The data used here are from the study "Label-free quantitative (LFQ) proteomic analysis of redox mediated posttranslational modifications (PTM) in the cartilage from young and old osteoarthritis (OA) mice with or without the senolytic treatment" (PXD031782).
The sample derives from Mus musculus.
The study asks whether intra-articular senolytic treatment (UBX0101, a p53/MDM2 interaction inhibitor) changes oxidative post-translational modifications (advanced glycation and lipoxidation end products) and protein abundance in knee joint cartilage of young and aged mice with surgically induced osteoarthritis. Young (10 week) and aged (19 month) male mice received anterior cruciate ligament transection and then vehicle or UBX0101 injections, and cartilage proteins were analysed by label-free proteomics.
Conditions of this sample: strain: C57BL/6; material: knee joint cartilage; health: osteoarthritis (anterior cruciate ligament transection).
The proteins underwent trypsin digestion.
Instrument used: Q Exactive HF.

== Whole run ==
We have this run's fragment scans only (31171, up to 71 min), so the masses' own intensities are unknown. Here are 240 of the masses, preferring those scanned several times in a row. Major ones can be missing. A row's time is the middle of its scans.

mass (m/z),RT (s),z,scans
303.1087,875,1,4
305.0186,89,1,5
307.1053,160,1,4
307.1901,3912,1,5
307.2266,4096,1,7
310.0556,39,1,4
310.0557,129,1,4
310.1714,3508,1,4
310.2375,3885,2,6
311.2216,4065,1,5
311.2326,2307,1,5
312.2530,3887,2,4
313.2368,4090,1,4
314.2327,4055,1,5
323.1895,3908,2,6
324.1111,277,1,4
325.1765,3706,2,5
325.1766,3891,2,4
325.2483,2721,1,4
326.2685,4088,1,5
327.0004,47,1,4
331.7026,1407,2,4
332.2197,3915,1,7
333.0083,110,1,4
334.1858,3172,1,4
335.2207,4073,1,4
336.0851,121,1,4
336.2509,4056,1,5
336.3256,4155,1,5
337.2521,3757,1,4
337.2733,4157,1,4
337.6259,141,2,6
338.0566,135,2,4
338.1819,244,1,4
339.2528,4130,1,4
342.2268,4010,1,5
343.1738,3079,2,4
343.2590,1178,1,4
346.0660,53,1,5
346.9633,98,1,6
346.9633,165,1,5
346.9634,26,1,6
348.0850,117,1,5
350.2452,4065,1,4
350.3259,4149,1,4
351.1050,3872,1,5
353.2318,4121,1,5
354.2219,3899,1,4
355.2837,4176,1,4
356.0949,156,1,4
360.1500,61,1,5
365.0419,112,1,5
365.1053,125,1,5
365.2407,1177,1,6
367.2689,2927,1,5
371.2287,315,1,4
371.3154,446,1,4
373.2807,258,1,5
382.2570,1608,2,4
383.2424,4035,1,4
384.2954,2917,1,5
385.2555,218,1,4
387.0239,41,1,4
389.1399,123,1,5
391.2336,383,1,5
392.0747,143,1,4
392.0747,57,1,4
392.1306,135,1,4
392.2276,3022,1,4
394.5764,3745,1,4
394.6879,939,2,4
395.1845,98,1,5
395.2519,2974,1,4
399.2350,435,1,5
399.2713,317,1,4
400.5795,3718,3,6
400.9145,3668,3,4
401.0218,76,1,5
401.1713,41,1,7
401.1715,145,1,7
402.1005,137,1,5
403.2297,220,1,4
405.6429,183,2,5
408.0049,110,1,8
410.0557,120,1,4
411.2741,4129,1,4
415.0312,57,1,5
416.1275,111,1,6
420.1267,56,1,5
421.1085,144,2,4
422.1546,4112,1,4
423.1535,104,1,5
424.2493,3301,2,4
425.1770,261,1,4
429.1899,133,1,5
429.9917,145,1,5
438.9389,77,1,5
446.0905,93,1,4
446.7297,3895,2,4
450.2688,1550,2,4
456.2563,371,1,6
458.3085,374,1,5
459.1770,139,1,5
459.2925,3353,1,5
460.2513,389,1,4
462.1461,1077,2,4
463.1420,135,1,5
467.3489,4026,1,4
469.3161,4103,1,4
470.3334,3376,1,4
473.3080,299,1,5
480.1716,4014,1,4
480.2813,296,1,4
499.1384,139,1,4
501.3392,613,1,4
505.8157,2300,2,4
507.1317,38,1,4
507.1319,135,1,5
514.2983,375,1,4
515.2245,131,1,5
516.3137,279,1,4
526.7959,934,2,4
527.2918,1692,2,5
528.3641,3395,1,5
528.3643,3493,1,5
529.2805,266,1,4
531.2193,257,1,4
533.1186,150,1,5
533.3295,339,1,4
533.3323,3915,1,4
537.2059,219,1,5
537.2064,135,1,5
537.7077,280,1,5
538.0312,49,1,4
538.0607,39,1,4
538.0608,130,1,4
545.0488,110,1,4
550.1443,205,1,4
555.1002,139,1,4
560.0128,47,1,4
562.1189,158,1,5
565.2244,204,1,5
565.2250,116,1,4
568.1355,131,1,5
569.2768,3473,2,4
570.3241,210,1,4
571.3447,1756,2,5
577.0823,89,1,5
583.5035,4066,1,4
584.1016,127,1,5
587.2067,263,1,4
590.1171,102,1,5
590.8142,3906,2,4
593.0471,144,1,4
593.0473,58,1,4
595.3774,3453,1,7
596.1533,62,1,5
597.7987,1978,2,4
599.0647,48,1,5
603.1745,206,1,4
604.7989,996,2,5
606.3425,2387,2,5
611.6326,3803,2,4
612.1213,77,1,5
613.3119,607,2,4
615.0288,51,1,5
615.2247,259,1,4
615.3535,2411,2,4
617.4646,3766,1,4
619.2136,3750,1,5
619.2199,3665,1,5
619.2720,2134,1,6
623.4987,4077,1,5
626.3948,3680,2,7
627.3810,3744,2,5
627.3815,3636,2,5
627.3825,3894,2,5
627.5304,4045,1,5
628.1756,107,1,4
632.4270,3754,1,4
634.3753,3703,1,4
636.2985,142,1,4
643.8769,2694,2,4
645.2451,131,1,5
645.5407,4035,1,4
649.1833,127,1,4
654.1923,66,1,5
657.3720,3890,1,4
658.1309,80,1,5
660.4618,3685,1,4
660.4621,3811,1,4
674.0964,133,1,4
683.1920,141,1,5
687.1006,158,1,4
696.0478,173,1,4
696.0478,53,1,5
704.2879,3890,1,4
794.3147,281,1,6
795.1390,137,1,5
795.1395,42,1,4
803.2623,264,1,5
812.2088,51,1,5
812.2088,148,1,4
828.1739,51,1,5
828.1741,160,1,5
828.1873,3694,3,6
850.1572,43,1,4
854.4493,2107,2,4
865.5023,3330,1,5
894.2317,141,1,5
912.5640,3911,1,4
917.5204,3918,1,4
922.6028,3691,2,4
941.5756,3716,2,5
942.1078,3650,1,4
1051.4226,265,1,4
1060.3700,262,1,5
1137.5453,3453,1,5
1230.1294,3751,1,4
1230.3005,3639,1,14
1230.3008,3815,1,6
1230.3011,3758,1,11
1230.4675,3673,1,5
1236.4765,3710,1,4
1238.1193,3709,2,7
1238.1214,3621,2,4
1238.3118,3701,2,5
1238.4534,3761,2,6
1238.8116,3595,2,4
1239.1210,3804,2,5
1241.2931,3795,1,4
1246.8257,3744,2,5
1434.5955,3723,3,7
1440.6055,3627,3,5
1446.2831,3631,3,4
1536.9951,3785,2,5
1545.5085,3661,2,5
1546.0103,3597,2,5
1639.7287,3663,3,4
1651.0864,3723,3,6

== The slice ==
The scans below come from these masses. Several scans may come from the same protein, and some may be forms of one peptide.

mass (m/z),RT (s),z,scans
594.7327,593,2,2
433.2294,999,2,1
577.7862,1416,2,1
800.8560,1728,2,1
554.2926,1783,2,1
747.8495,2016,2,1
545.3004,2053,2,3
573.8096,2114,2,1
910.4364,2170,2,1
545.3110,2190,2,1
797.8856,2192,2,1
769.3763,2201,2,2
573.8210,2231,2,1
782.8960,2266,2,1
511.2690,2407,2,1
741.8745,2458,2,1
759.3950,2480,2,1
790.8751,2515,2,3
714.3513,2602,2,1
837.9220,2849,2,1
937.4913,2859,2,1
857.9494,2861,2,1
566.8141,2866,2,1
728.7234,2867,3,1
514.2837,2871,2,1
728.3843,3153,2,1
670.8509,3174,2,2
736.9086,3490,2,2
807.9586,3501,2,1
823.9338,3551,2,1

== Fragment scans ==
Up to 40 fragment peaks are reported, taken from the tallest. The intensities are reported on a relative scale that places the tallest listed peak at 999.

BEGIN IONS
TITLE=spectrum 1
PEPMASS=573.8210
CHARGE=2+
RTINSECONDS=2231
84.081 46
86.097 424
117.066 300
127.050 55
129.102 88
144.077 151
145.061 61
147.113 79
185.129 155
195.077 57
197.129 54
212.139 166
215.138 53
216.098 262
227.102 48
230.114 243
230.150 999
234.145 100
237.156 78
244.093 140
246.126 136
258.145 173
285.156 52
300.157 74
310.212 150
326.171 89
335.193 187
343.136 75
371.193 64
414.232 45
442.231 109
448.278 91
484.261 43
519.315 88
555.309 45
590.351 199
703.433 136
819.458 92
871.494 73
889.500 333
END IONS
Assignment: (+57.02)-SLGEIAALTSK
Estimated confidence: 70%
Source protein: Vinculin (Vcl, Q64727), if the peptide is right
Fragment ions: 230.150 (a2) | 86.097 (imm L/I) | 889.500 (y9) | 117.066 (a1) | 590.351 (y6) | 335.193 (y3) | 258.145 (b2) | 185.129 (int(IA)) | 703.433 (y7) | 234.145 (y2) | 448.278 (y4) | 519.315 (y5) | 129.102 (y1-H2O) | 147.113 (y1) | 300.157 (int(LGE)) | 871.494 (y9-H2O) | 371.193 (int(GEIA)) | 145.061 (b1) | 197.129 (int(LT-H2O)) | 215.138 (int(LT)) | 84.081 (imm K-NH3)

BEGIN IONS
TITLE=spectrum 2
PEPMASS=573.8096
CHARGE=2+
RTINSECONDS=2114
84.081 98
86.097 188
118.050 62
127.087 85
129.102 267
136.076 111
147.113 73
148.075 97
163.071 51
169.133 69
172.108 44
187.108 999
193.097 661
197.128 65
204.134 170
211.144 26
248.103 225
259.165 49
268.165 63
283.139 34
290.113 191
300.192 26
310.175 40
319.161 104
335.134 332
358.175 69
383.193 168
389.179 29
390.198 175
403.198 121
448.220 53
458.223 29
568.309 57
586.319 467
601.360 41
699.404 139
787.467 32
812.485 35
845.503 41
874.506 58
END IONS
Assignment: (+57.02)-YNILPVADGK
Estimated confidence: 75%
Source protein: Pregnancy zone protein (Pzp, Q61838), if the peptide is right
Fragment ions: 187.108 (y2-NH3) | 193.097 (a1) | 586.319 (y6) | 335.134 (b2) | 129.102 (y1-H2O) | 86.097 (imm L/I) | 390.198 (y4) | 204.134 (y2) | 383.193 (int(PVAD)) | 699.404 (y7) | 136.076 (imm Y) | 319.161 (y3) | 84.081 (imm K-NH3) | 147.113 (y1) | 169.133 (int(PV-CO)) | 197.128 (int(PV)) | 268.165 (int(PVA)) | 568.309 (y6-H2O) | 448.220 (b3) | 812.485 (y8) | 211.144 (int(LP))

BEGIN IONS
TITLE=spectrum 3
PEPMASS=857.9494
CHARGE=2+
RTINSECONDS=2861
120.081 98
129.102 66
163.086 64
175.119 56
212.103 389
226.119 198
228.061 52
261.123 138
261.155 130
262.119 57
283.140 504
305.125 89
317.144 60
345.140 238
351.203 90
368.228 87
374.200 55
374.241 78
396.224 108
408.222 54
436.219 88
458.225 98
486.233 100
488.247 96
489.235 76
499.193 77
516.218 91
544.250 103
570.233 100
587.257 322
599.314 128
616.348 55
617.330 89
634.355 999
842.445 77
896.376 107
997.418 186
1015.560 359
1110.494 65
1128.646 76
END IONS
Assignment: (+43.01)-FNPNAIGVPQPYLNK
Estimated confidence: 80%
Source protein: Cartilage intermediate layer protein 1 (Cilp, Q66K08), if the peptide is right
Fragment ions: 634.355 (y5) | 283.140 (int(PNA)) | 212.103 (int(NP)) | 1015.560 (y9) | 587.257 (b5) | 226.119 (int(PQ)) | 261.123 (int(PY)) | 261.155 (y2) | 396.224 (int(PNAI)) | 486.233 (int(PQPY)) | 570.233 (b5-NH3) | 120.081 (imm F) | 488.247 (int(PYLN)) | 516.218 (b4) | 305.125 (b2) | 617.330 (y5-NH3) | 374.241 (y3) | 842.445 (y7-NH3) | 499.193 (b4-NH3) | 1128.646 (y10) | 129.102 (y1-H2O) | 163.086 (a1)

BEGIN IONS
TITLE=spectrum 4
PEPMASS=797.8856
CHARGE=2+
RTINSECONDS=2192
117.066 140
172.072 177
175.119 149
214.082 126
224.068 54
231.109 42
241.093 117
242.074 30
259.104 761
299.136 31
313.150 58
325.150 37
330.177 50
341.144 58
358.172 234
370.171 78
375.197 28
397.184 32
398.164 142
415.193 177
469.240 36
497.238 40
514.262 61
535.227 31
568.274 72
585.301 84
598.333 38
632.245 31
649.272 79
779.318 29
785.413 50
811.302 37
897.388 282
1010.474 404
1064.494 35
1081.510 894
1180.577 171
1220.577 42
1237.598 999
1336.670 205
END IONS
Assignment: (+57.02)-SNVGVALTFNC(+57.02)AER
Estimated confidence: 45%
Source protein: Cartilage intermediate layer protein 1 (Cilp, Q66K08), if the peptide is right
Fragment ions: 1237.598 (y11) | 1081.510 (y9) | 259.104 (b2) | 1010.474 (y8) | 897.388 (y7) | 358.172 (b3) | 1336.670 (y12) | 415.193 (b4) | 1180.577 (y10) | 175.119 (y1) | 398.164 (b4-NH3) | 117.066 (a1) | 241.093 (b2-H2O) | 585.301 (b6) | 649.272 (y5) | 568.274 (b6-NH3) | 514.262 (b5) | 341.144 (b3-NH3) | 330.177 (a3) | 231.109 (a2) | 1220.577 (b11) | 497.238 (b5-NH3) | 397.184 (b4-H2O) | 632.245 (y5-NH3) | 535.227 (y4) | 242.074 (b2-NH3) | 779.318 (y6-NH3) | 375.197 (y3)

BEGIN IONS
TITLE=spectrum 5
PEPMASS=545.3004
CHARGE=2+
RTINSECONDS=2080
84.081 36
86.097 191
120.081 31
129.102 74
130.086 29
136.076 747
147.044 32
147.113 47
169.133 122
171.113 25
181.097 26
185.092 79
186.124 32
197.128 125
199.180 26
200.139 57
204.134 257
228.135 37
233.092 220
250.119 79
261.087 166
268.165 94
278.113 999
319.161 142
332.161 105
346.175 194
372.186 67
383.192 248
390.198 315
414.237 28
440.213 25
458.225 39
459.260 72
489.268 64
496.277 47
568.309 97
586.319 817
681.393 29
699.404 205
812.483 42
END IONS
Assignment: YNILPVADGK
Estimated confidence: 99%
Source protein: Pregnancy zone protein (Pzp, Q61838)
Fragment ions: 278.113 (b2) | 586.319 (y6) | 136.076 (imm Y) | 390.198 (y4) | 204.134 (y2) | 383.192 (int(PVAD)) | 699.404 (y7) | 86.097 (imm L/I) | 261.087 (b2-NH3) | 319.161 (y3) | 197.128 (int(PV)) | 169.133 (int(PV-CO)) | 568.309 (y6-H2O) | 268.165 (int(PVA)) | 250.119 (a2) | 129.102 (y1-H2O) | 372.186 (y4-H2O) | 489.268 (y5) | 200.139 (int(NI-CO)) | 147.113 (y1) | 812.483 (y8) | 228.135 (int(NI)) | 84.081 (imm K-NH3) | 186.124 (y2-H2O) | 681.393 (y7-H2O) | 130.086 (y1-NH3) | 171.113 (int(VA)) | 440.213 (int(PVADG))

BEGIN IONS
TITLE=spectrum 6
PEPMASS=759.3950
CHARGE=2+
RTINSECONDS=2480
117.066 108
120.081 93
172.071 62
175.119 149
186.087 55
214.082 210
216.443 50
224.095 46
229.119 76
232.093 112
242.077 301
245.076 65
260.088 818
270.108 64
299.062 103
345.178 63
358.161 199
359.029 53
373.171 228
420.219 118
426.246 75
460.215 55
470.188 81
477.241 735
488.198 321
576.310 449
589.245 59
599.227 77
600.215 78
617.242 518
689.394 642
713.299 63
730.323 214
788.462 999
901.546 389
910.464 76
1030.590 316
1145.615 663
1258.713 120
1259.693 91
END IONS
Assignment: (+57.02)-SDIDEIVLVGGSTR
Estimated confidence: 70%
Source protein: Endoplasmic reticulum chaperone BiP (Hspa5, P20029), if the peptide is right
Fragment ions: 788.462 (y8) | 260.088 (b2) | 477.241 (y5) | 1145.615 (y11) | 689.394 (y7) | 617.242 (b5) | 576.310 (y6) | 901.546 (y9) | 488.198 (b4) | 1030.590 (y10) | 242.077 (b2-H2O) | 373.171 (b3) | 730.323 (b6) | 358.161 (int(IDE)) | 175.119 (y1) | 420.219 (y4) | 232.093 (a2) | 117.066 (a1) | 470.188 (b4-H2O) | 599.227 (b5-H2O) | 229.119 (int(DI)) | 245.076 (int(DE)) | 345.178 (a3) | 589.245 (a5) | 460.215 (y5-NH3)

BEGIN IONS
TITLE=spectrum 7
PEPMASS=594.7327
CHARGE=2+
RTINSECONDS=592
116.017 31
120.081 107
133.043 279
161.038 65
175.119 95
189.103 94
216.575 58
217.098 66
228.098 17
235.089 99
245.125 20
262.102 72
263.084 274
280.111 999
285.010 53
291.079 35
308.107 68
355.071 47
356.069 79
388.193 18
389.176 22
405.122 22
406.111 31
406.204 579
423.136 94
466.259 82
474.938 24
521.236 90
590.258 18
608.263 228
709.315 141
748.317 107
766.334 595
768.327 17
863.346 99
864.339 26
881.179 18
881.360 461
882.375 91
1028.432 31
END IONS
Assignment: C(+57.02)FDGTSDGSSR
Estimated confidence: 99%
Source protein: Cartilage intermediate layer protein 1 (Cilp, Q66K08)
Fragment ions: 280.111 (a2) | 766.334 (y8) | 406.204 (y4) | 881.360 (y9) | 133.043 (a1) | 608.263 (y6) | 709.315 (y7) | 748.317 (y8-H2O) | 120.081 (imm F) | 863.346 (y9-H2O) | 175.119 (y1) | 423.136 (b3) | 521.236 (y5) | 308.107 (b2) | 1028.432 (y10) | 864.339 (y9-NH3) | 389.176 (y4-NH3) | 405.122 (b3-H2O) | 245.125 (y2-NH3) | 388.193 (y4-H2O) | 590.258 (y6-H2O)

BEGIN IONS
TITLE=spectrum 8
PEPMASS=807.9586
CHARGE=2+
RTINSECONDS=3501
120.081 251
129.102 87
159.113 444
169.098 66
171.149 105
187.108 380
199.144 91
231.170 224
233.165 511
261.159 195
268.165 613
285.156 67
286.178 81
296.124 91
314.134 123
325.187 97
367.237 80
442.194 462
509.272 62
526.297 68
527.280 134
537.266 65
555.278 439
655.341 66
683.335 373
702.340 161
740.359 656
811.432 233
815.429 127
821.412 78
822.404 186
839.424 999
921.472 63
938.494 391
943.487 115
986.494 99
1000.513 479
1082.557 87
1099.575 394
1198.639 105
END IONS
Assignment: FLPSEQIQGVVVSVI
Estimated confidence: 99%
Source protein: Cartilage intermediate layer protein 1 (Cilp, Q66K08)
Fragment ions: 268.165 (int(VVS-H2O)) | 233.165 (a2) | 1000.513 (b9) | 442.194 (int(PSEQ)) | 555.278 (int(PSEQI)) | 1099.575 (b10) | 683.335 (int(PSEQIQ)) | 120.081 (imm F) | 231.170 (y2) | 261.159 (b2) | 702.340 (b6) | 815.429 (b7) | 314.134 (int(PSE)) | 943.487 (b8) | 1198.639 (b11) | 296.124 (int(PSE-H2O)) | 1082.557 (b10-NH3) | 286.178 (int(VVS)) | 285.156 (int(QGV))

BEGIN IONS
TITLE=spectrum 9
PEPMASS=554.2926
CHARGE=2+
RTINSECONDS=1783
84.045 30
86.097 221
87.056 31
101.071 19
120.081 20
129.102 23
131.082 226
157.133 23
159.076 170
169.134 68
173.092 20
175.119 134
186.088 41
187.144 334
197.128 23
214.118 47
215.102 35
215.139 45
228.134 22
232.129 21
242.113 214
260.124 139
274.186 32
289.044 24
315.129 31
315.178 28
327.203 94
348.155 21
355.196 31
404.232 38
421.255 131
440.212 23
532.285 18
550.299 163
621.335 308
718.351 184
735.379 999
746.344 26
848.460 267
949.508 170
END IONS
Assignment: SATINAEFVR
Estimated confidence: 99%
Source protein: Cartilage intermediate layer protein 1 (Cilp, Q66K08)
Fragment ions: 735.379 (y6) | 187.144 (int(TI-CO)) | 621.335 (y5) | 848.460 (y7) | 131.082 (a2) | 86.097 (imm L/I) | 242.113 (b3-H2O) | 718.351 (y6-NH3) | 949.508 (y8) | 159.076 (b2) | 550.299 (y4) | 260.124 (b3) | 175.119 (y1) | 421.255 (y3) | 215.139 (int(TI)) | 186.088 (int(NA)) | 404.232 (y3-NH3) | 274.186 (y2) | 315.129 (int(NAE)) | 355.196 (b4-H2O) | 87.056 (imm N) | 84.045 (imm E-H2O) | 197.128 (int(TI-H2O)) | 228.134 (int(IN)) | 348.155 (int(AEF)) | 232.129 (a3) | 120.081 (imm F) | 173.092 (int(AT)) | 532.285 (y4-H2O)

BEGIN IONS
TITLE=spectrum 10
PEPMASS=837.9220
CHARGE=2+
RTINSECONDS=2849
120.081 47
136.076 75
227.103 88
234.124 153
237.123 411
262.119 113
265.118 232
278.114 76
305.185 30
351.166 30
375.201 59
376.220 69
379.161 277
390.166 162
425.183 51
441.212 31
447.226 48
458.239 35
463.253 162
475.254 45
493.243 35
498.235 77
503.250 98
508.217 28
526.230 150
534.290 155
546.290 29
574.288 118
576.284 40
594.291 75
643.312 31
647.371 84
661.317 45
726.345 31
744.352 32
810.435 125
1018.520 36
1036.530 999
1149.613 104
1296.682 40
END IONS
Assignment: TYNFLPEYLASTQK
Estimated confidence: 99%
Source protein: Leukocyte elastase inhibitor A (Serpinb1a, Q9D154)
Fragment ions: 1036.530 (y9) | 237.123 (a2) | 379.161 (b3) | 265.118 (b2) | 463.253 (y4) | 390.166 (int(PEY)) | 534.290 (y5) | 234.124 (int(NF-CO)) | 526.230 (b4) | 810.435 (y7) | 574.288 (int(PEYLA)) | 262.119 (int(NF)) | 1149.613 (y10) | 503.250 (int(LPEY)) | 227.103 (int(PE)) | 647.371 (y6) | 498.235 (a4) | 278.114 (int(YN)) | 136.076 (imm Y) | 376.220 (y3) | 375.201 (int(NFL)) | 425.183 (int(YNF)) | 120.081 (imm F) | 661.317 (int(PEYLAS)) | 1296.682 (y11) | 1018.520 (y9-H2O) | 351.166 (a3) | 508.217 (b4-H2O)

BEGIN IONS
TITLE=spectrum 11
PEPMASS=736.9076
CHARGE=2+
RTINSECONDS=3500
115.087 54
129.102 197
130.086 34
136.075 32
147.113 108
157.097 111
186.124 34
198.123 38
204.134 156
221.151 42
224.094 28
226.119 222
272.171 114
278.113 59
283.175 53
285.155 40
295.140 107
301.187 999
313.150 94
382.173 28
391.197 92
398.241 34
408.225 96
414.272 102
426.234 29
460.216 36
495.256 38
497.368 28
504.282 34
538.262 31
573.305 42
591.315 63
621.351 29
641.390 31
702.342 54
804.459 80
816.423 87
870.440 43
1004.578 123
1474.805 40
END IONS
Assignment: (+43.01)-LSPQSIYNLLPGK
Estimated confidence: 90%
Source protein: Pregnancy zone protein (Pzp, Q61838)
Fragment ions: 301.187 (y3) | 226.119 (b2-H2O) | 129.102 (a1) | 204.134 (y2) | 1004.578 (y9) | 157.097 (b1) | 147.113 (y1) | 295.140 (int(SPQ-H2O)) | 414.272 (y4) | 313.150 (int(SPQ)) | 391.197 (int(IYN)) | 804.459 (y7) | 278.113 (int(YN)) | 283.175 (y3-H2O) | 186.124 (y2-H2O) | 130.086 (y1-NH3) | 504.282 (int(IYNL)) | 136.075 (imm Y) | 538.262 (b5-H2O) | 426.234 (int(PQSI))

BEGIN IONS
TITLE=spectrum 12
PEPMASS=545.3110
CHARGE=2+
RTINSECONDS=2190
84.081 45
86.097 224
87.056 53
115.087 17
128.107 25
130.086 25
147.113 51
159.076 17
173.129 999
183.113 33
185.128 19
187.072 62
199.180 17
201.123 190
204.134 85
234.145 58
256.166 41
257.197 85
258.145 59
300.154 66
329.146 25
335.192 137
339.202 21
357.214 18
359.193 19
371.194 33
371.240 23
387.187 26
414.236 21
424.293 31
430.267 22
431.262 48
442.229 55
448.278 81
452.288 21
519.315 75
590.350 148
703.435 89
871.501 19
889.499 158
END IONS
Assignment: SLGEIAALTSK
Estimated confidence: 99%
Source protein: Vinculin (Vcl, Q64727)
Fragment ions: 173.129 (a2) | 86.097 (imm L/I) | 201.123 (b2) | 889.499 (y9) | 590.350 (y6) | 335.192 (y3) | 703.435 (y7) | 448.278 (y4) | 519.315 (y5) | 300.154 (int(LGE)) | 187.072 (int(GE)) | 258.145 (b3) | 234.145 (y2) | 147.113 (y1) | 84.081 (imm K-NH3) | 256.166 (int(IAA)) | 371.194 (int(GEIA)) | 183.113 (b2-H2O) | 387.187 (b4) | 130.086 (y1-NH3) | 430.267 (y4-H2O) | 185.128 (int(IA)) | 359.193 (a4) | 357.214 (int(AALT)) | 159.076 (int(GE-CO))

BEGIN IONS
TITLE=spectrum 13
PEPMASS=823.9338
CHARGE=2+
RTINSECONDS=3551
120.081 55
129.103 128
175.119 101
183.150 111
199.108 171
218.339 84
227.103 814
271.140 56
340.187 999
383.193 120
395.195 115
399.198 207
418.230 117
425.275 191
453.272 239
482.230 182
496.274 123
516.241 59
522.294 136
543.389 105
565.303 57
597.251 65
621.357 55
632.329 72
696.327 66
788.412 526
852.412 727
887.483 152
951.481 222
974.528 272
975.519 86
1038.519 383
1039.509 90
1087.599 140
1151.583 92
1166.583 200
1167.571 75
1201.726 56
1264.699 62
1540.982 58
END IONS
Assignment: (+43.01)-IPELLSVGVVDSM(+15.99)TK
Estimated confidence: 85%
Source protein: Leukocyte elastase inhibitor A (Serpinb1a, Q9D154)
Fragment ions: 340.187 (int(PEL)) | 852.412 (y8) | 788.412 (y8-CH4SO) | 1038.519 (y10) | 453.272 (int(PELL)) | 951.481 (y9) | 482.230 (y4) | 887.483 (y9-CH4SO) | 1087.599 (y11-CH4SO) | 129.103 (a1) | 496.274 (b4) | 383.193 (b3) | 418.230 (y4-CH4SO) | 395.195 (y3) | 1151.583 (y11) | 632.329 (y6-CH4SO) | 696.327 (y6) | 597.251 (y5) | 1264.699 (y12)

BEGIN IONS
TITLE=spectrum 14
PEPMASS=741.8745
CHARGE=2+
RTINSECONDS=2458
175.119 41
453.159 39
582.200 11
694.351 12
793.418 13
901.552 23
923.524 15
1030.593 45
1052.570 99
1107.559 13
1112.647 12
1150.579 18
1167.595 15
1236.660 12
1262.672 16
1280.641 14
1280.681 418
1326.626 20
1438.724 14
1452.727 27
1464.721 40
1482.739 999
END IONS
Assignment: SDIDEIVLVGGSTR and a sodium ion in place of a proton (+21.982 Da), position not fixed by the fragments
Estimated confidence: 40%
Source protein: Endoplasmic reticulum chaperone BiP (Hspa5, P20029), if the peptide is right
Fragment ions: 1482.739 (parent) | 1280.681 (y12) | 1030.593 (y10) | 175.119 (y1) | 453.159 (b4) | 901.552 (y9) | 1150.579 (y11-NH3) | 1262.672 (y12-H2O) | 1167.595 (y11) | 582.200 (b5)

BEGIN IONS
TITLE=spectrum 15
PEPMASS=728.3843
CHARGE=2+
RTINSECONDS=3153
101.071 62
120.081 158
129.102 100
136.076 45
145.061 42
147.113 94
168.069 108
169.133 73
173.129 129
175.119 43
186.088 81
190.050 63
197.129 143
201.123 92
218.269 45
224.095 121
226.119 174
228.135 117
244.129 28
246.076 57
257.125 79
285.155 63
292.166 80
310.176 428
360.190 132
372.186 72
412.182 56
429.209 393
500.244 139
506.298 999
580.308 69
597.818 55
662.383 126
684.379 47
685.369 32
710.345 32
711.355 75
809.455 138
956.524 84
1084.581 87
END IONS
Assignment: (+43.01)-TVQGAFFGVPVYK
Estimated confidence: 90%
Source protein: Pregnancy zone protein (Pzp, Q61838)
Fragment ions: 506.298 (y4) | 310.176 (y2) | 429.209 (b4) | 226.119 (b2-H2O) | 120.081 (imm F) | 197.129 (int(VP)) | 500.244 (b5) | 809.455 (y7) | 360.190 (int(PVY)) | 662.383 (y6) | 228.135 (int(VQ)) | 129.102 (y1-H2O) | 147.113 (y1) | 1084.581 (y10) | 956.524 (y8) | 186.088 (int(QG)) | 292.166 (y2-H2O) | 257.125 (int(QGA)) | 169.133 (int(VP-CO)) | 372.186 (b3) | 285.155 (int(VQG)) | 101.071 (imm Q) | 412.182 (b4-NH3) | 136.076 (imm Y) | 145.061 (b1) | 244.129 (b2)

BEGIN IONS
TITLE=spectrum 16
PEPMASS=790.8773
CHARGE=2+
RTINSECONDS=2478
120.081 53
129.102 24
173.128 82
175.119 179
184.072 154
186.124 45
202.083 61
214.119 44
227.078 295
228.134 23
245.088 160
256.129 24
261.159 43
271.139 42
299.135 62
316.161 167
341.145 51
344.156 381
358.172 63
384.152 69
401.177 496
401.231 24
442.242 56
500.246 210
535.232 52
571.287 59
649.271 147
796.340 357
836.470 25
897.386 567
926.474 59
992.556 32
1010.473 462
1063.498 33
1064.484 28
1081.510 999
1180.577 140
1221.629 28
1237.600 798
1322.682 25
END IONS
Assignment: (+43.01)-SNVGVALTFNC(+57.02)AER
Estimated confidence: 90%
Source protein: Cartilage intermediate layer protein 1 (Cilp, Q66K08)
Fragment ions: 1081.510 (y9) | 1237.600 (y11) | 897.386 (y7) | 401.177 (b4) | 1010.473 (y8) | 344.156 (b3) | 796.340 (y6) | 227.078 (b2-H2O) | 500.246 (b5) | 175.119 (y1) | 316.161 (a3) | 245.088 (b2) | 649.271 (y5) | 1180.577 (y10) | 384.152 (b4-NH3) | 358.172 (y3-NH3) | 571.287 (b6) | 120.081 (imm F) | 535.232 (y4) | 186.124 (int(NV-CO)) | 214.119 (int(NV)) | 271.139 (int(NVG)) | 1063.498 (y9-H2O) | 1064.484 (y9-NH3) | 228.134 (int(GVA))

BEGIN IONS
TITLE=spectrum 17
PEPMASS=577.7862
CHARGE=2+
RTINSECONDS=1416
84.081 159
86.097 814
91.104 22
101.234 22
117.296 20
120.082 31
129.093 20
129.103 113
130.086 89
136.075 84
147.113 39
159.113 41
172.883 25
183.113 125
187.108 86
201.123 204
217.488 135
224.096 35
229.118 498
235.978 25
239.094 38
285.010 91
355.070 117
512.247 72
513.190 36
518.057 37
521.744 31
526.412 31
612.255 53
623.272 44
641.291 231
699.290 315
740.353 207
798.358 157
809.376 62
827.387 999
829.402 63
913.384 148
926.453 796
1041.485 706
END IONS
Assignment: IDVSVEAASGGK and a sodium ion in place of a proton (+21.982 Da), position not fixed by the fragments
Estimated confidence: 90%
Source protein: Dihydrolipoyl dehydrogenase, mitochondrial (Dld, O08749)
Fragment ions: 827.387 (y9) | 86.097 (imm L/I) | 926.453 (y10) | 1041.485 (y11) | 229.118 (b2) | 641.291 (y7) | 740.353 (y8) | 201.123 (a2) | 84.081 (imm K-NH3) | 129.103 (y1-H2O) | 130.086 (y1-NH3) | 187.108 (y2-NH3) | 512.247 (y11-H2O²⁺) | 809.376 (y9-H2O) | 623.272 (y7-H2O) | 147.113 (y1)

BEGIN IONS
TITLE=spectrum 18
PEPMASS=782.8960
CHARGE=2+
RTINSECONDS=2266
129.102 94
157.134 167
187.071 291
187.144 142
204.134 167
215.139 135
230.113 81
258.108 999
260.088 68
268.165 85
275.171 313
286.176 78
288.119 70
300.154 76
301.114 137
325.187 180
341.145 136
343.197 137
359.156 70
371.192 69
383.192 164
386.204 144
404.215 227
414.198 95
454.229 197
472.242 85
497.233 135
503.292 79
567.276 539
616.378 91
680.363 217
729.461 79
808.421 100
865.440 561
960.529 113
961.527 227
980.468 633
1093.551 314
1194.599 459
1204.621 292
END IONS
Assignment: ADAITLDGGAIYEAGK
Estimated confidence: 99%
Source protein: Melanotransferrin (Meltf, Q9R0R1)
Fragment ions: 258.108 (b3) | 980.468 (y10) | 865.440 (y9) | 567.276 (y5) | 1194.599 (y12) | 1093.551 (y11) | 275.171 (y3) | 187.071 (b2) | 404.215 (y4) | 680.363 (y6) | 454.229 (b5-H2O) | 204.134 (y2) | 386.204 (y4-H2O) | 187.144 (int(IT-CO)) | 301.114 (int(DGGA)) | 343.197 (a4) | 215.139 (int(IT)) | 808.421 (y8) | 129.102 (y1-H2O) | 472.242 (b5) | 268.165 (int(AIT-H2O)) | 230.113 (a3) | 286.176 (int(AIT)) | 300.154 (int(DAI)) | 371.192 (b4)
Likely interfering peptide: GDSVDQC(+57.02)ALIQSIR (2+), giving 260.088 (b3) | 359.156 (b4) | 503.292 (y4) | 616.378 (y5) | 729.461 (y6) | 960.529 (y8)

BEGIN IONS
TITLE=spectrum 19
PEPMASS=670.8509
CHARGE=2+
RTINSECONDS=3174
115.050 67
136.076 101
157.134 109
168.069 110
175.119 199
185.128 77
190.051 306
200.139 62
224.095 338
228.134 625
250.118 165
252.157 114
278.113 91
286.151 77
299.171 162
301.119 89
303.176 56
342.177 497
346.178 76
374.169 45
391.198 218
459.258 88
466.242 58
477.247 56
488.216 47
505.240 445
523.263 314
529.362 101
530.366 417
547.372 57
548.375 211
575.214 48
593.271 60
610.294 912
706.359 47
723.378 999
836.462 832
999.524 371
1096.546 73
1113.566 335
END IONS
Assignment: (+43.01)-AINYLISGYQR
Estimated confidence: 90%
Source protein: Pregnancy zone protein (Pzp, Q61838)
Fragment ions: 723.378 (y6) | 610.294 (y5) | 836.462 (y7) | 228.134 (b2) | 342.177 (b3) | 505.240 (b4) | 999.524 (y8) | 1113.566 (y9) | 523.263 (y4) | 391.198 (int(INY)) | 175.119 (y1) | 250.118 (int(NY-CO)) | 136.076 (imm Y) | 278.113 (int(NY)) | 286.151 (y2-NH3) | 1096.546 (y9-NH3) | 115.050 (b1) | 200.139 (a2) | 593.271 (y5-NH3) | 466.242 (y3) | 303.176 (y2) | 477.247 (a4) | 488.216 (b4-NH3)

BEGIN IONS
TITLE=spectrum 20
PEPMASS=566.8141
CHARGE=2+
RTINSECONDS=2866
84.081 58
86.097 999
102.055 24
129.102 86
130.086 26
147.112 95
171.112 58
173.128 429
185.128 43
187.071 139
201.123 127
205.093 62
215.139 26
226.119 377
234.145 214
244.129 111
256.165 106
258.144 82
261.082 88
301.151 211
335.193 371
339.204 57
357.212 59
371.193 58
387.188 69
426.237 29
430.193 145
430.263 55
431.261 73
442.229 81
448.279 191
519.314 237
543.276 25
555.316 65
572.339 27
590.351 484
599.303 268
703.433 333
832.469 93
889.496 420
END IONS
Against scan 12, this peptide measures about 43.01 Da heavier. The peaks in common include that scan's y1, y2, y3, y4, y5, y6, y7 and y9. Moved by the same mass: that scan's b2 to 244.129, b3 to 301.151, b4 to 430.193.
Assignment: (+43.01)-SLGEIAALTSK
Estimated confidence: 90%
Source protein: Vinculin (Vcl, Q64727)
Fragment ions: 86.097 (imm L/I) | 590.351 (y6) | 889.496 (y9) | 226.119 (b2-H2O) | 335.193 (y3) | 703.433 (y7) | 519.314 (y5) | 234.145 (y2) | 301.151 (b3) | 448.279 (y4) | 430.193 (b4) | 187.071 (int(GE)) | 244.129 (b2) | 256.165 (int(IAA)) | 147.112 (y1) | 832.469 (y8) | 129.102 (y1-H2O) | 357.212 (int(AALT)) | 371.193 (int(GEIA)) | 84.081 (imm K-NH3) | 171.112 (int(LG)) | 430.263 (y4-H2O) | 185.128 (int(IA)) | 572.339 (y6-H2O) | 215.139 (int(LT)) | 130.086 (y1-NH3) | 543.276 (b5) | 102.055 (imm E)

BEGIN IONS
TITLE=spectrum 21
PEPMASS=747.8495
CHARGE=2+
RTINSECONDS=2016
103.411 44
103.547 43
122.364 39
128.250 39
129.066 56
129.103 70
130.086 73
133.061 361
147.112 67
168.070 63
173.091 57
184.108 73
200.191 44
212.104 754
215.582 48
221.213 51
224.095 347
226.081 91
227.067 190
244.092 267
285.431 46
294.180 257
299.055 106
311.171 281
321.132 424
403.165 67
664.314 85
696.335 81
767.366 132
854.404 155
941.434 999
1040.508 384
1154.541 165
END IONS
Assignment: DQPNVSSAC(+57.02)LEFK
Estimated confidence: 99%
Source protein: Cartilage intermediate layer protein 1 (Cilp, Q66K08)
Fragment ions: 941.434 (y8) | 212.104 (int(PN)) | 1040.508 (y9) | 311.171 (int(PNV)) | 244.092 (b2) | 294.180 (y2) | 227.067 (b2-NH3) | 1154.541 (y10) | 854.404 (y7) | 767.366 (y6) | 226.081 (b2-H2O) | 696.335 (y5) | 130.086 (y1-NH3) | 184.108 (int(PN-CO)) | 129.103 (y1-H2O) | 147.112 (y1) | 403.165 (int(C(+57.02)LE))

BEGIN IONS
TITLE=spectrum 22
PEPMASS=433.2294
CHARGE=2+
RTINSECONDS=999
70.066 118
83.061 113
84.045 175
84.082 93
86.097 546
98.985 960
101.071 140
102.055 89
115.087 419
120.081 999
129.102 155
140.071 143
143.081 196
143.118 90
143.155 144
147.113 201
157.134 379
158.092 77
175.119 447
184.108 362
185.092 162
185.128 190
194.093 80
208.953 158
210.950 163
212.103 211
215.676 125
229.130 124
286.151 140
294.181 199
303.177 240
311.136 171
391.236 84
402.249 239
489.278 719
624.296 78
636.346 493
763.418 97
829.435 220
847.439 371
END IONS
Assignment: QTFSVQR
Estimated confidence: 99%
Source protein: Neutrophil elastase (Elane, Q3UP87)
Fragment ions: 120.081 (imm F) | 489.278 (y4) | 636.346 (y5) | 175.119 (y1) | 303.177 (y2) | 402.249 (y3) | 212.103 (b2-H2O) | 84.045 (imm Q-NH3) | 101.071 (a1) | 286.151 (y2-NH3) | 158.092 (y1-NH3)

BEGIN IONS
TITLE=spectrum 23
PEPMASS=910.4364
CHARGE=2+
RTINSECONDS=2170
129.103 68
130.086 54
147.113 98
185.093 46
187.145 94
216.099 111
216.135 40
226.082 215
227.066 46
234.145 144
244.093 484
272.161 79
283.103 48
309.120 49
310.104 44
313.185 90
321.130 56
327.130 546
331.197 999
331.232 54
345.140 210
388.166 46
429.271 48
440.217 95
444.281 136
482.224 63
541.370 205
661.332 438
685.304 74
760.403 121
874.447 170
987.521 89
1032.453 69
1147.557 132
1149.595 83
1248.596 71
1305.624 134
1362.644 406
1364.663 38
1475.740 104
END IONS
Assignment: NETLGGTC(+57.02)LNVGC(+57.02)IPSK
Estimated confidence: 99%
Source protein: Dihydrolipoyl dehydrogenase, mitochondrial (Dld, O08749)
Fragment ions: 331.197 (y3) | 327.130 (b3-H2O) | 244.093 (b2) | 661.332 (y6) | 1362.644 (y13) | 226.082 (b2-H2O) | 345.140 (b3) | 874.447 (y8) | 234.145 (y2) | 444.281 (y4) | 1305.624 (y12) | 1147.557 (y10) | 760.403 (y7) | 216.099 (a2) | 1475.740 (y14) | 147.113 (y1) | 440.217 (b4-H2O) | 313.185 (y3-H2O) | 987.521 (y9) | 272.161 (int(TLG)) | 1248.596 (y11) | 129.103 (y1-H2O) | 130.086 (y1-NH3) | 227.066 (b2-NH3) | 185.093 (int(PS)) | 388.166 (int(C(+57.02)LN)) | 216.135 (y2-H2O)

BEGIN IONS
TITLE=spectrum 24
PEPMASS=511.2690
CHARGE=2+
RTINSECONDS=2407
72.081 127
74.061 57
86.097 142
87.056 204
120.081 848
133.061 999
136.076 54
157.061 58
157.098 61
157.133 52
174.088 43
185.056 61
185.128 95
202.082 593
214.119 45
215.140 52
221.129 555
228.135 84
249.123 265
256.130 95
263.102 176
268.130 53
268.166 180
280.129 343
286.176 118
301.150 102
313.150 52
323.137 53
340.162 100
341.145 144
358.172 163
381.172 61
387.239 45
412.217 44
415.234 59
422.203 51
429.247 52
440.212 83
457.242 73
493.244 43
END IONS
Assignment: SNVGVALTFN
Estimated confidence: 99%
Source protein: Cartilage intermediate layer protein 1 (Cilp, Q66K08)
Fragment ions: 133.061 (y1) | 120.081 (imm F) | 202.082 (b2) | 221.129 (int(TF-CO)) | 280.129 (y2) | 249.123 (int(TF)) | 87.056 (imm N) | 268.166 (int(ALT-H2O)) | 263.102 (y2-NH3) | 358.172 (b4) | 341.145 (b4-NH3) | 86.097 (imm L/I) | 72.081 (imm V) | 286.176 (int(ALT)) | 301.150 (b3) | 340.162 (b4-H2O) | 185.128 (int(AL)) | 228.135 (int(GVA)) | 440.212 (b5-NH3) | 457.242 (b5) | 185.056 (b2-NH3) | 157.098 (int(VG)) | 74.061 (imm T) | 157.133 (int(AL-CO)) | 429.247 (a5) | 215.140 (int(LT)) | 214.119 (int(NV)) | 174.088 (a2)

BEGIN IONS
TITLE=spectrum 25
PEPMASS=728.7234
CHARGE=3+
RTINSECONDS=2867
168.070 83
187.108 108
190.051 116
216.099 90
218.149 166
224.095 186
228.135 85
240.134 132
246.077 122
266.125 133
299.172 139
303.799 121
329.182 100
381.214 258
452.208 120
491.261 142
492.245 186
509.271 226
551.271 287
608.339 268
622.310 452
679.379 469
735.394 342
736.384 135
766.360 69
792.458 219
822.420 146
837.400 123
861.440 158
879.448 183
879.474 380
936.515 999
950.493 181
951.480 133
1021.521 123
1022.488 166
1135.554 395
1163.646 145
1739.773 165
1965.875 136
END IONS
Assignment: AGHWVAISGAAGGLGSLAVQYAK
Estimated confidence: 99%
Source protein: Alcohol dehydrogenase 1 (ADH1, P00330, Saccharomyces cerevisiae), a common contaminant
Fragment ions: 936.515 (y9) | 679.379 (y6) | 622.310 (b6) | 1135.554 (b13) | 735.394 (b7) | 551.271 (b5) | 608.339 (y5) | 381.214 (y3) | 509.271 (y4) | 792.458 (y7) | 492.245 (y4-NH3) | 879.448 (b9) | 950.493 (b10) | 218.149 (y2) | 861.440 (b9-H2O) | 822.420 (b8) | 1163.646 (y12) | 491.261 (y4-H2O) | 299.172 (int(AVQ)) | 266.125 (b3) | 1021.521 (b11) | 452.208 (b4) | 329.182 (int(AISG)) | 216.099 (int(SGA)) | 228.135 (int(VQ))

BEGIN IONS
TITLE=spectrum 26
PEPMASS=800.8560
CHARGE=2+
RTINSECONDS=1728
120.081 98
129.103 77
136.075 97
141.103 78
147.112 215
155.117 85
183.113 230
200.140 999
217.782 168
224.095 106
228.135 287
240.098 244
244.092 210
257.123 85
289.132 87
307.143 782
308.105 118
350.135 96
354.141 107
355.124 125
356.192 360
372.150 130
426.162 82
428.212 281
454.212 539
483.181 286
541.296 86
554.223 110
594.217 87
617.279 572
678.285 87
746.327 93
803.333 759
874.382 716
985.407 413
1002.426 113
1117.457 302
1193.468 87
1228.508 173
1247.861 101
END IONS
Assignment: NLQQDQAGEYFC(+57.02)K
Estimated confidence: 99%
Source protein: Cartilage intermediate layer protein 1 (Cilp, Q66K08)
Fragment ions: 200.140 (a2) | 307.143 (y2) | 803.333 (y6) | 874.382 (y7) | 617.279 (y4) | 454.212 (y3) | 985.407 (y8-NH3) | 356.192 (b3) | 1117.457 (y9) | 228.135 (b2) | 147.112 (y1) | 244.092 (int(QD)) | 1228.508 (y10-NH3) | 372.150 (int(QQD)) | 308.105 (int(FC(+57.02))) | 1002.426 (y8) | 120.081 (imm F) | 136.075 (imm Y) | 350.135 (int(GEY)) | 746.327 (y5) | 678.285 (y11-H2O²⁺) | 289.132 (y2-H2O) | 257.123 (int(QQ)) | 129.103 (y1-H2O)

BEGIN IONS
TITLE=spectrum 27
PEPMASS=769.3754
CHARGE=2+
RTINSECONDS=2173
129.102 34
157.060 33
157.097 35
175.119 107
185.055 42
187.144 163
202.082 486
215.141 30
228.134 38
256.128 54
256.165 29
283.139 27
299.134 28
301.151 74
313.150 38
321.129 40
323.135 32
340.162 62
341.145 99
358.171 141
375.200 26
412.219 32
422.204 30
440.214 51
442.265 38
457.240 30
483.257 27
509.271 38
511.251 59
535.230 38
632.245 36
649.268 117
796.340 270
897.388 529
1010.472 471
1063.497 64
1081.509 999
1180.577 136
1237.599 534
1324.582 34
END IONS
Relative to scan 16, this peptide measures about 43.00 Da lighter. Shared peaks include scan 16's y4, y5, y6, y7, y8, y9, y10 and y11. Moved by the same mass: that scan's b2 to 202.082, b3 to 301.151, b4 to 358.171, b5 to 457.240.
Assignment: SNVGVALTFNC(+57.02)AER
Estimated confidence: 99%
Source protein: Cartilage intermediate layer protein 1 (Cilp, Q66K08)
Fragment ions: 1081.509 (y9) | 1237.599 (y11) | 897.388 (y7) | 202.082 (b2) | 1010.472 (y8) | 796.340 (y6) | 187.144 (int(LT-CO)) | 358.171 (b4) | 1180.577 (y10) | 649.268 (y5) | 175.119 (y1) | 341.145 (b4-NH3) | 301.151 (b3) | 1063.497 (y9-H2O) | 340.162 (b4-H2O) | 511.251 (b6-NH3) | 440.214 (b5-NH3) | 185.055 (b2-NH3) | 535.230 (y4) | 228.134 (int(GVA)) | 632.245 (y5-NH3) | 157.097 (int(VG)) | 129.102 (int(VG-CO)) | 215.141 (int(LT)) | 457.240 (b5) | 256.165 (int(VGV)) | 283.139 (b3-H2O) | 375.200 (y3)

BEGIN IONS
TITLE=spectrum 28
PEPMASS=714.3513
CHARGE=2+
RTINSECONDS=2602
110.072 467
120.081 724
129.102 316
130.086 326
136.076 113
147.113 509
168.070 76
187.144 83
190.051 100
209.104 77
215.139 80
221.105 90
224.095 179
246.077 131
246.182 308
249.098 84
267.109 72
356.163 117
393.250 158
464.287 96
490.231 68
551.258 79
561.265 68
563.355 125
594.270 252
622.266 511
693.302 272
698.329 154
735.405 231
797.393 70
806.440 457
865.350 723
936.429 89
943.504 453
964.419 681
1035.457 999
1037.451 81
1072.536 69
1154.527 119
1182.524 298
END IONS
Assignment: C(+39.99)LVEHAGDVAFVK
Estimated confidence: 70%
Source protein: Melanotransferrin (Meltf, Q9R0R1), if the peptide is right
Fragment ions: 1035.457 (b10) | 120.081 (imm F) | 865.350 (b8) | 964.419 (b9) | 622.266 (b5) | 147.113 (y1) | 110.072 (imm H) | 806.440 (y8) | 943.504 (y9) | 130.086 (y1-NH3) | 129.102 (y1-H2O) | 246.182 (y2) | 1182.524 (b11) | 693.302 (b6) | 594.270 (a5) | 735.405 (y7) | 393.250 (y3) | 563.355 (y5) | 1154.527 (a11) | 356.163 (b3) | 464.287 (y4) | 936.429 (a9) | 249.098 (int(EH-H2O)) | 209.104 (int(HA)) | 267.109 (int(EH)) | 1072.536 (y10)

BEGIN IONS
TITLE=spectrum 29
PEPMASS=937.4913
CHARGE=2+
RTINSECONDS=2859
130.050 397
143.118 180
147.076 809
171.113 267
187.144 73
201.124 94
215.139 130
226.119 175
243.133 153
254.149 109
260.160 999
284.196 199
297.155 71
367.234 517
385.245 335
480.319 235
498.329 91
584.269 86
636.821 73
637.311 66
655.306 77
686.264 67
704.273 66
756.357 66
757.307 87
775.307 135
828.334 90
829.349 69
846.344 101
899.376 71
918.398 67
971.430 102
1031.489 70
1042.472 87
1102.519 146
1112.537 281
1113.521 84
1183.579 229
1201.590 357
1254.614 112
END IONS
Assignment: AVLTIDETGTEAAAATVLQ
Estimated confidence: 90%
Source protein: Alpha-1-antitrypsin 1-4 (Serpina1d, Q00897) (or a close relative)
Fragment ions: 260.160 (y2) | 147.076 (y1) | 367.234 (b4-H2O) | 130.050 (y1-NH3) | 1201.590 (b12) | 385.245 (b4) | 1112.537 (b11-H2O) | 171.113 (b2) | 480.319 (b5-H2O) | 1183.579 (b12-H2O) | 284.196 (b3) | 143.118 (a2) | 243.133 (y2-NH3) | 215.139 (int(LT)) | 1254.614 (b13-H2O) | 201.124 (int(TV)) | 498.329 (b5) | 187.144 (int(LT-CO))

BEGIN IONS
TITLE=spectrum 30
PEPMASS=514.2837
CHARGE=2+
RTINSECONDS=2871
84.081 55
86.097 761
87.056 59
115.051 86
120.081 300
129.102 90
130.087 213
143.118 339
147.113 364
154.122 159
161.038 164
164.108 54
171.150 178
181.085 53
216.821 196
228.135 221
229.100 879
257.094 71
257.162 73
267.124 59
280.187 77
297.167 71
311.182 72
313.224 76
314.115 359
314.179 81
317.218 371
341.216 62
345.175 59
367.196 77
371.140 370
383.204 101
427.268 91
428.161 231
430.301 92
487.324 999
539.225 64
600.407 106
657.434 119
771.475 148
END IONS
Assignment: C(+39.99)IGGGIGIGIK
Estimated confidence: 75%
Source protein: Complement component C8 alpha chain (C8a, Q8K182), if the peptide is right
Fragment ions: 487.324 (y5) | 229.100 (a2) | 86.097 (imm L/I) | 317.218 (y3) | 371.140 (b4) | 147.113 (y1) | 314.115 (b3) | 428.161 (b5) | 228.135 (int(IGG)) | 130.087 (y1-NH3) | 771.475 (y9) | 657.434 (y7) | 600.407 (y6) | 430.301 (y4) | 129.102 (y1-H2O) | 115.051 (int(GG)) | 257.094 (b2) | 341.216 (int(GIGI)) | 87.056 (int(GG-CO)) | 84.081 (imm K-NH3)

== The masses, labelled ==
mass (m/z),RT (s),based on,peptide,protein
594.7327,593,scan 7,C(+57.02)FDGTSDGSSR,Cilp
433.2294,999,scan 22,QTFSVQR,Elane
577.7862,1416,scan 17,"IDVSVEAASGGK, carrying a sodium ion in place of a proton (+21.982 Da) at an undetermined site",Dld
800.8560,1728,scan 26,NLQQDQAGEYFC(+57.02)K,Cilp
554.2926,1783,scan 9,SATINAEFVR,Cilp
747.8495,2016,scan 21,DQPNVSSAC(+57.02)LEFK,Cilp
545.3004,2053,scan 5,YNILPVADGK,Pzp
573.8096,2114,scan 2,(+57.02)-YNILPVADGK (uncertain),"Pzp, if the peptide is right"
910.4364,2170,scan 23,NETLGGTC(+57.02)LNVGC(+57.02)IPSK,Dld
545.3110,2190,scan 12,SLGEIAALTSK,Vcl
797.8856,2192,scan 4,(+57.02)-SNVGVALTFNC(+57.02)AER (only a guess),"Cilp, if the peptide is right"
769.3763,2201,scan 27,SNVGVALTFNC(+57.02)AER,Cilp
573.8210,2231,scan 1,(+57.02)-SLGEIAALTSK (uncertain),"Vcl, if the peptide is right"
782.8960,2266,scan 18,ADAITLDGGAIYEAGK,Meltf
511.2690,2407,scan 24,SNVGVALTFN,Cilp
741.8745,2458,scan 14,"SDIDEIVLVGGSTR plus a sodium ion in place of a proton (+21.982 Da), site not determined (only a guess)","Hspa5, if the peptide is right"
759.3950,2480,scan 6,(+57.02)-SDIDEIVLVGGSTR (uncertain),"Hspa5, if the peptide is right"
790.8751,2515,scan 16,(+43.01)-SNVGVALTFNC(+57.02)AER,Cilp
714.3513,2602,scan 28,C(+39.99)LVEHAGDVAFVK (uncertain),"Meltf, if the peptide is right"
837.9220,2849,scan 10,TYNFLPEYLASTQK,Serpinb1a
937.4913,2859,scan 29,AVLTIDETGTEAAAATVLQ,Serpina1d (or a close relative)
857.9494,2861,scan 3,(+43.01)-FNPNAIGVPQPYLNK (uncertain),"Cilp, if the peptide is right"
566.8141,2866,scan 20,(+43.01)-SLGEIAALTSK,Vcl
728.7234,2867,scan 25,AGHWVAISGAAGGLGSLAVQYAK,"ADH1 of Saccharomyces cerevisiae, a contaminant"
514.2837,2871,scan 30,C(+39.99)IGGGIGIGIK (uncertain),"C8a, if the peptide is right"
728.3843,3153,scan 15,(+43.01)-TVQGAFFGVPVYK,Pzp
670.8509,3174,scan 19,(+43.01)-AINYLISGYQR,Pzp
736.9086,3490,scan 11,(+43.01)-LSPQSIYNLLPGK,Pzp
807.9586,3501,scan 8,FLPSEQIQGVVVSVI,Cilp
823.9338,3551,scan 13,(+43.01)-IPELLSVGVVDSM(+15.99)TK,Serpinb1a

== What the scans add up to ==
- Scans 5, 11, 15 and 19: 4 peptides of Pregnancy zone protein (Pzp, Q61838). These scans cover residues 612-637, 1016-1026 and 1348-1357 of its 1495 residues. Scan 2 may belong here too.
- Scans 7, 8, 9, 16, 21, 24, 26 and 27: 7 peptides of Cartilage intermediate layer protein 1 (Cilp, Q66K08). These scans cover residues 296-305, 365-377, 764-778, 997-1009, 1095-1105 and 1109-1122 of its 1184 residues. Scans 3 and 4 may belong here too.
- Scans 10 and 13: 2 peptides of Leukocyte elastase inhibitor A (Serpinb1a, Q9D154). These scans cover residues 97-110 and 144-158 of its 379 residues.
- Scans 17 and 23: 2 peptides of Dihydrolipoyl dehydrogenase, mitochondrial (Dld, O08749). These scans cover residues 73-89 and 289-300 of its 509 residues.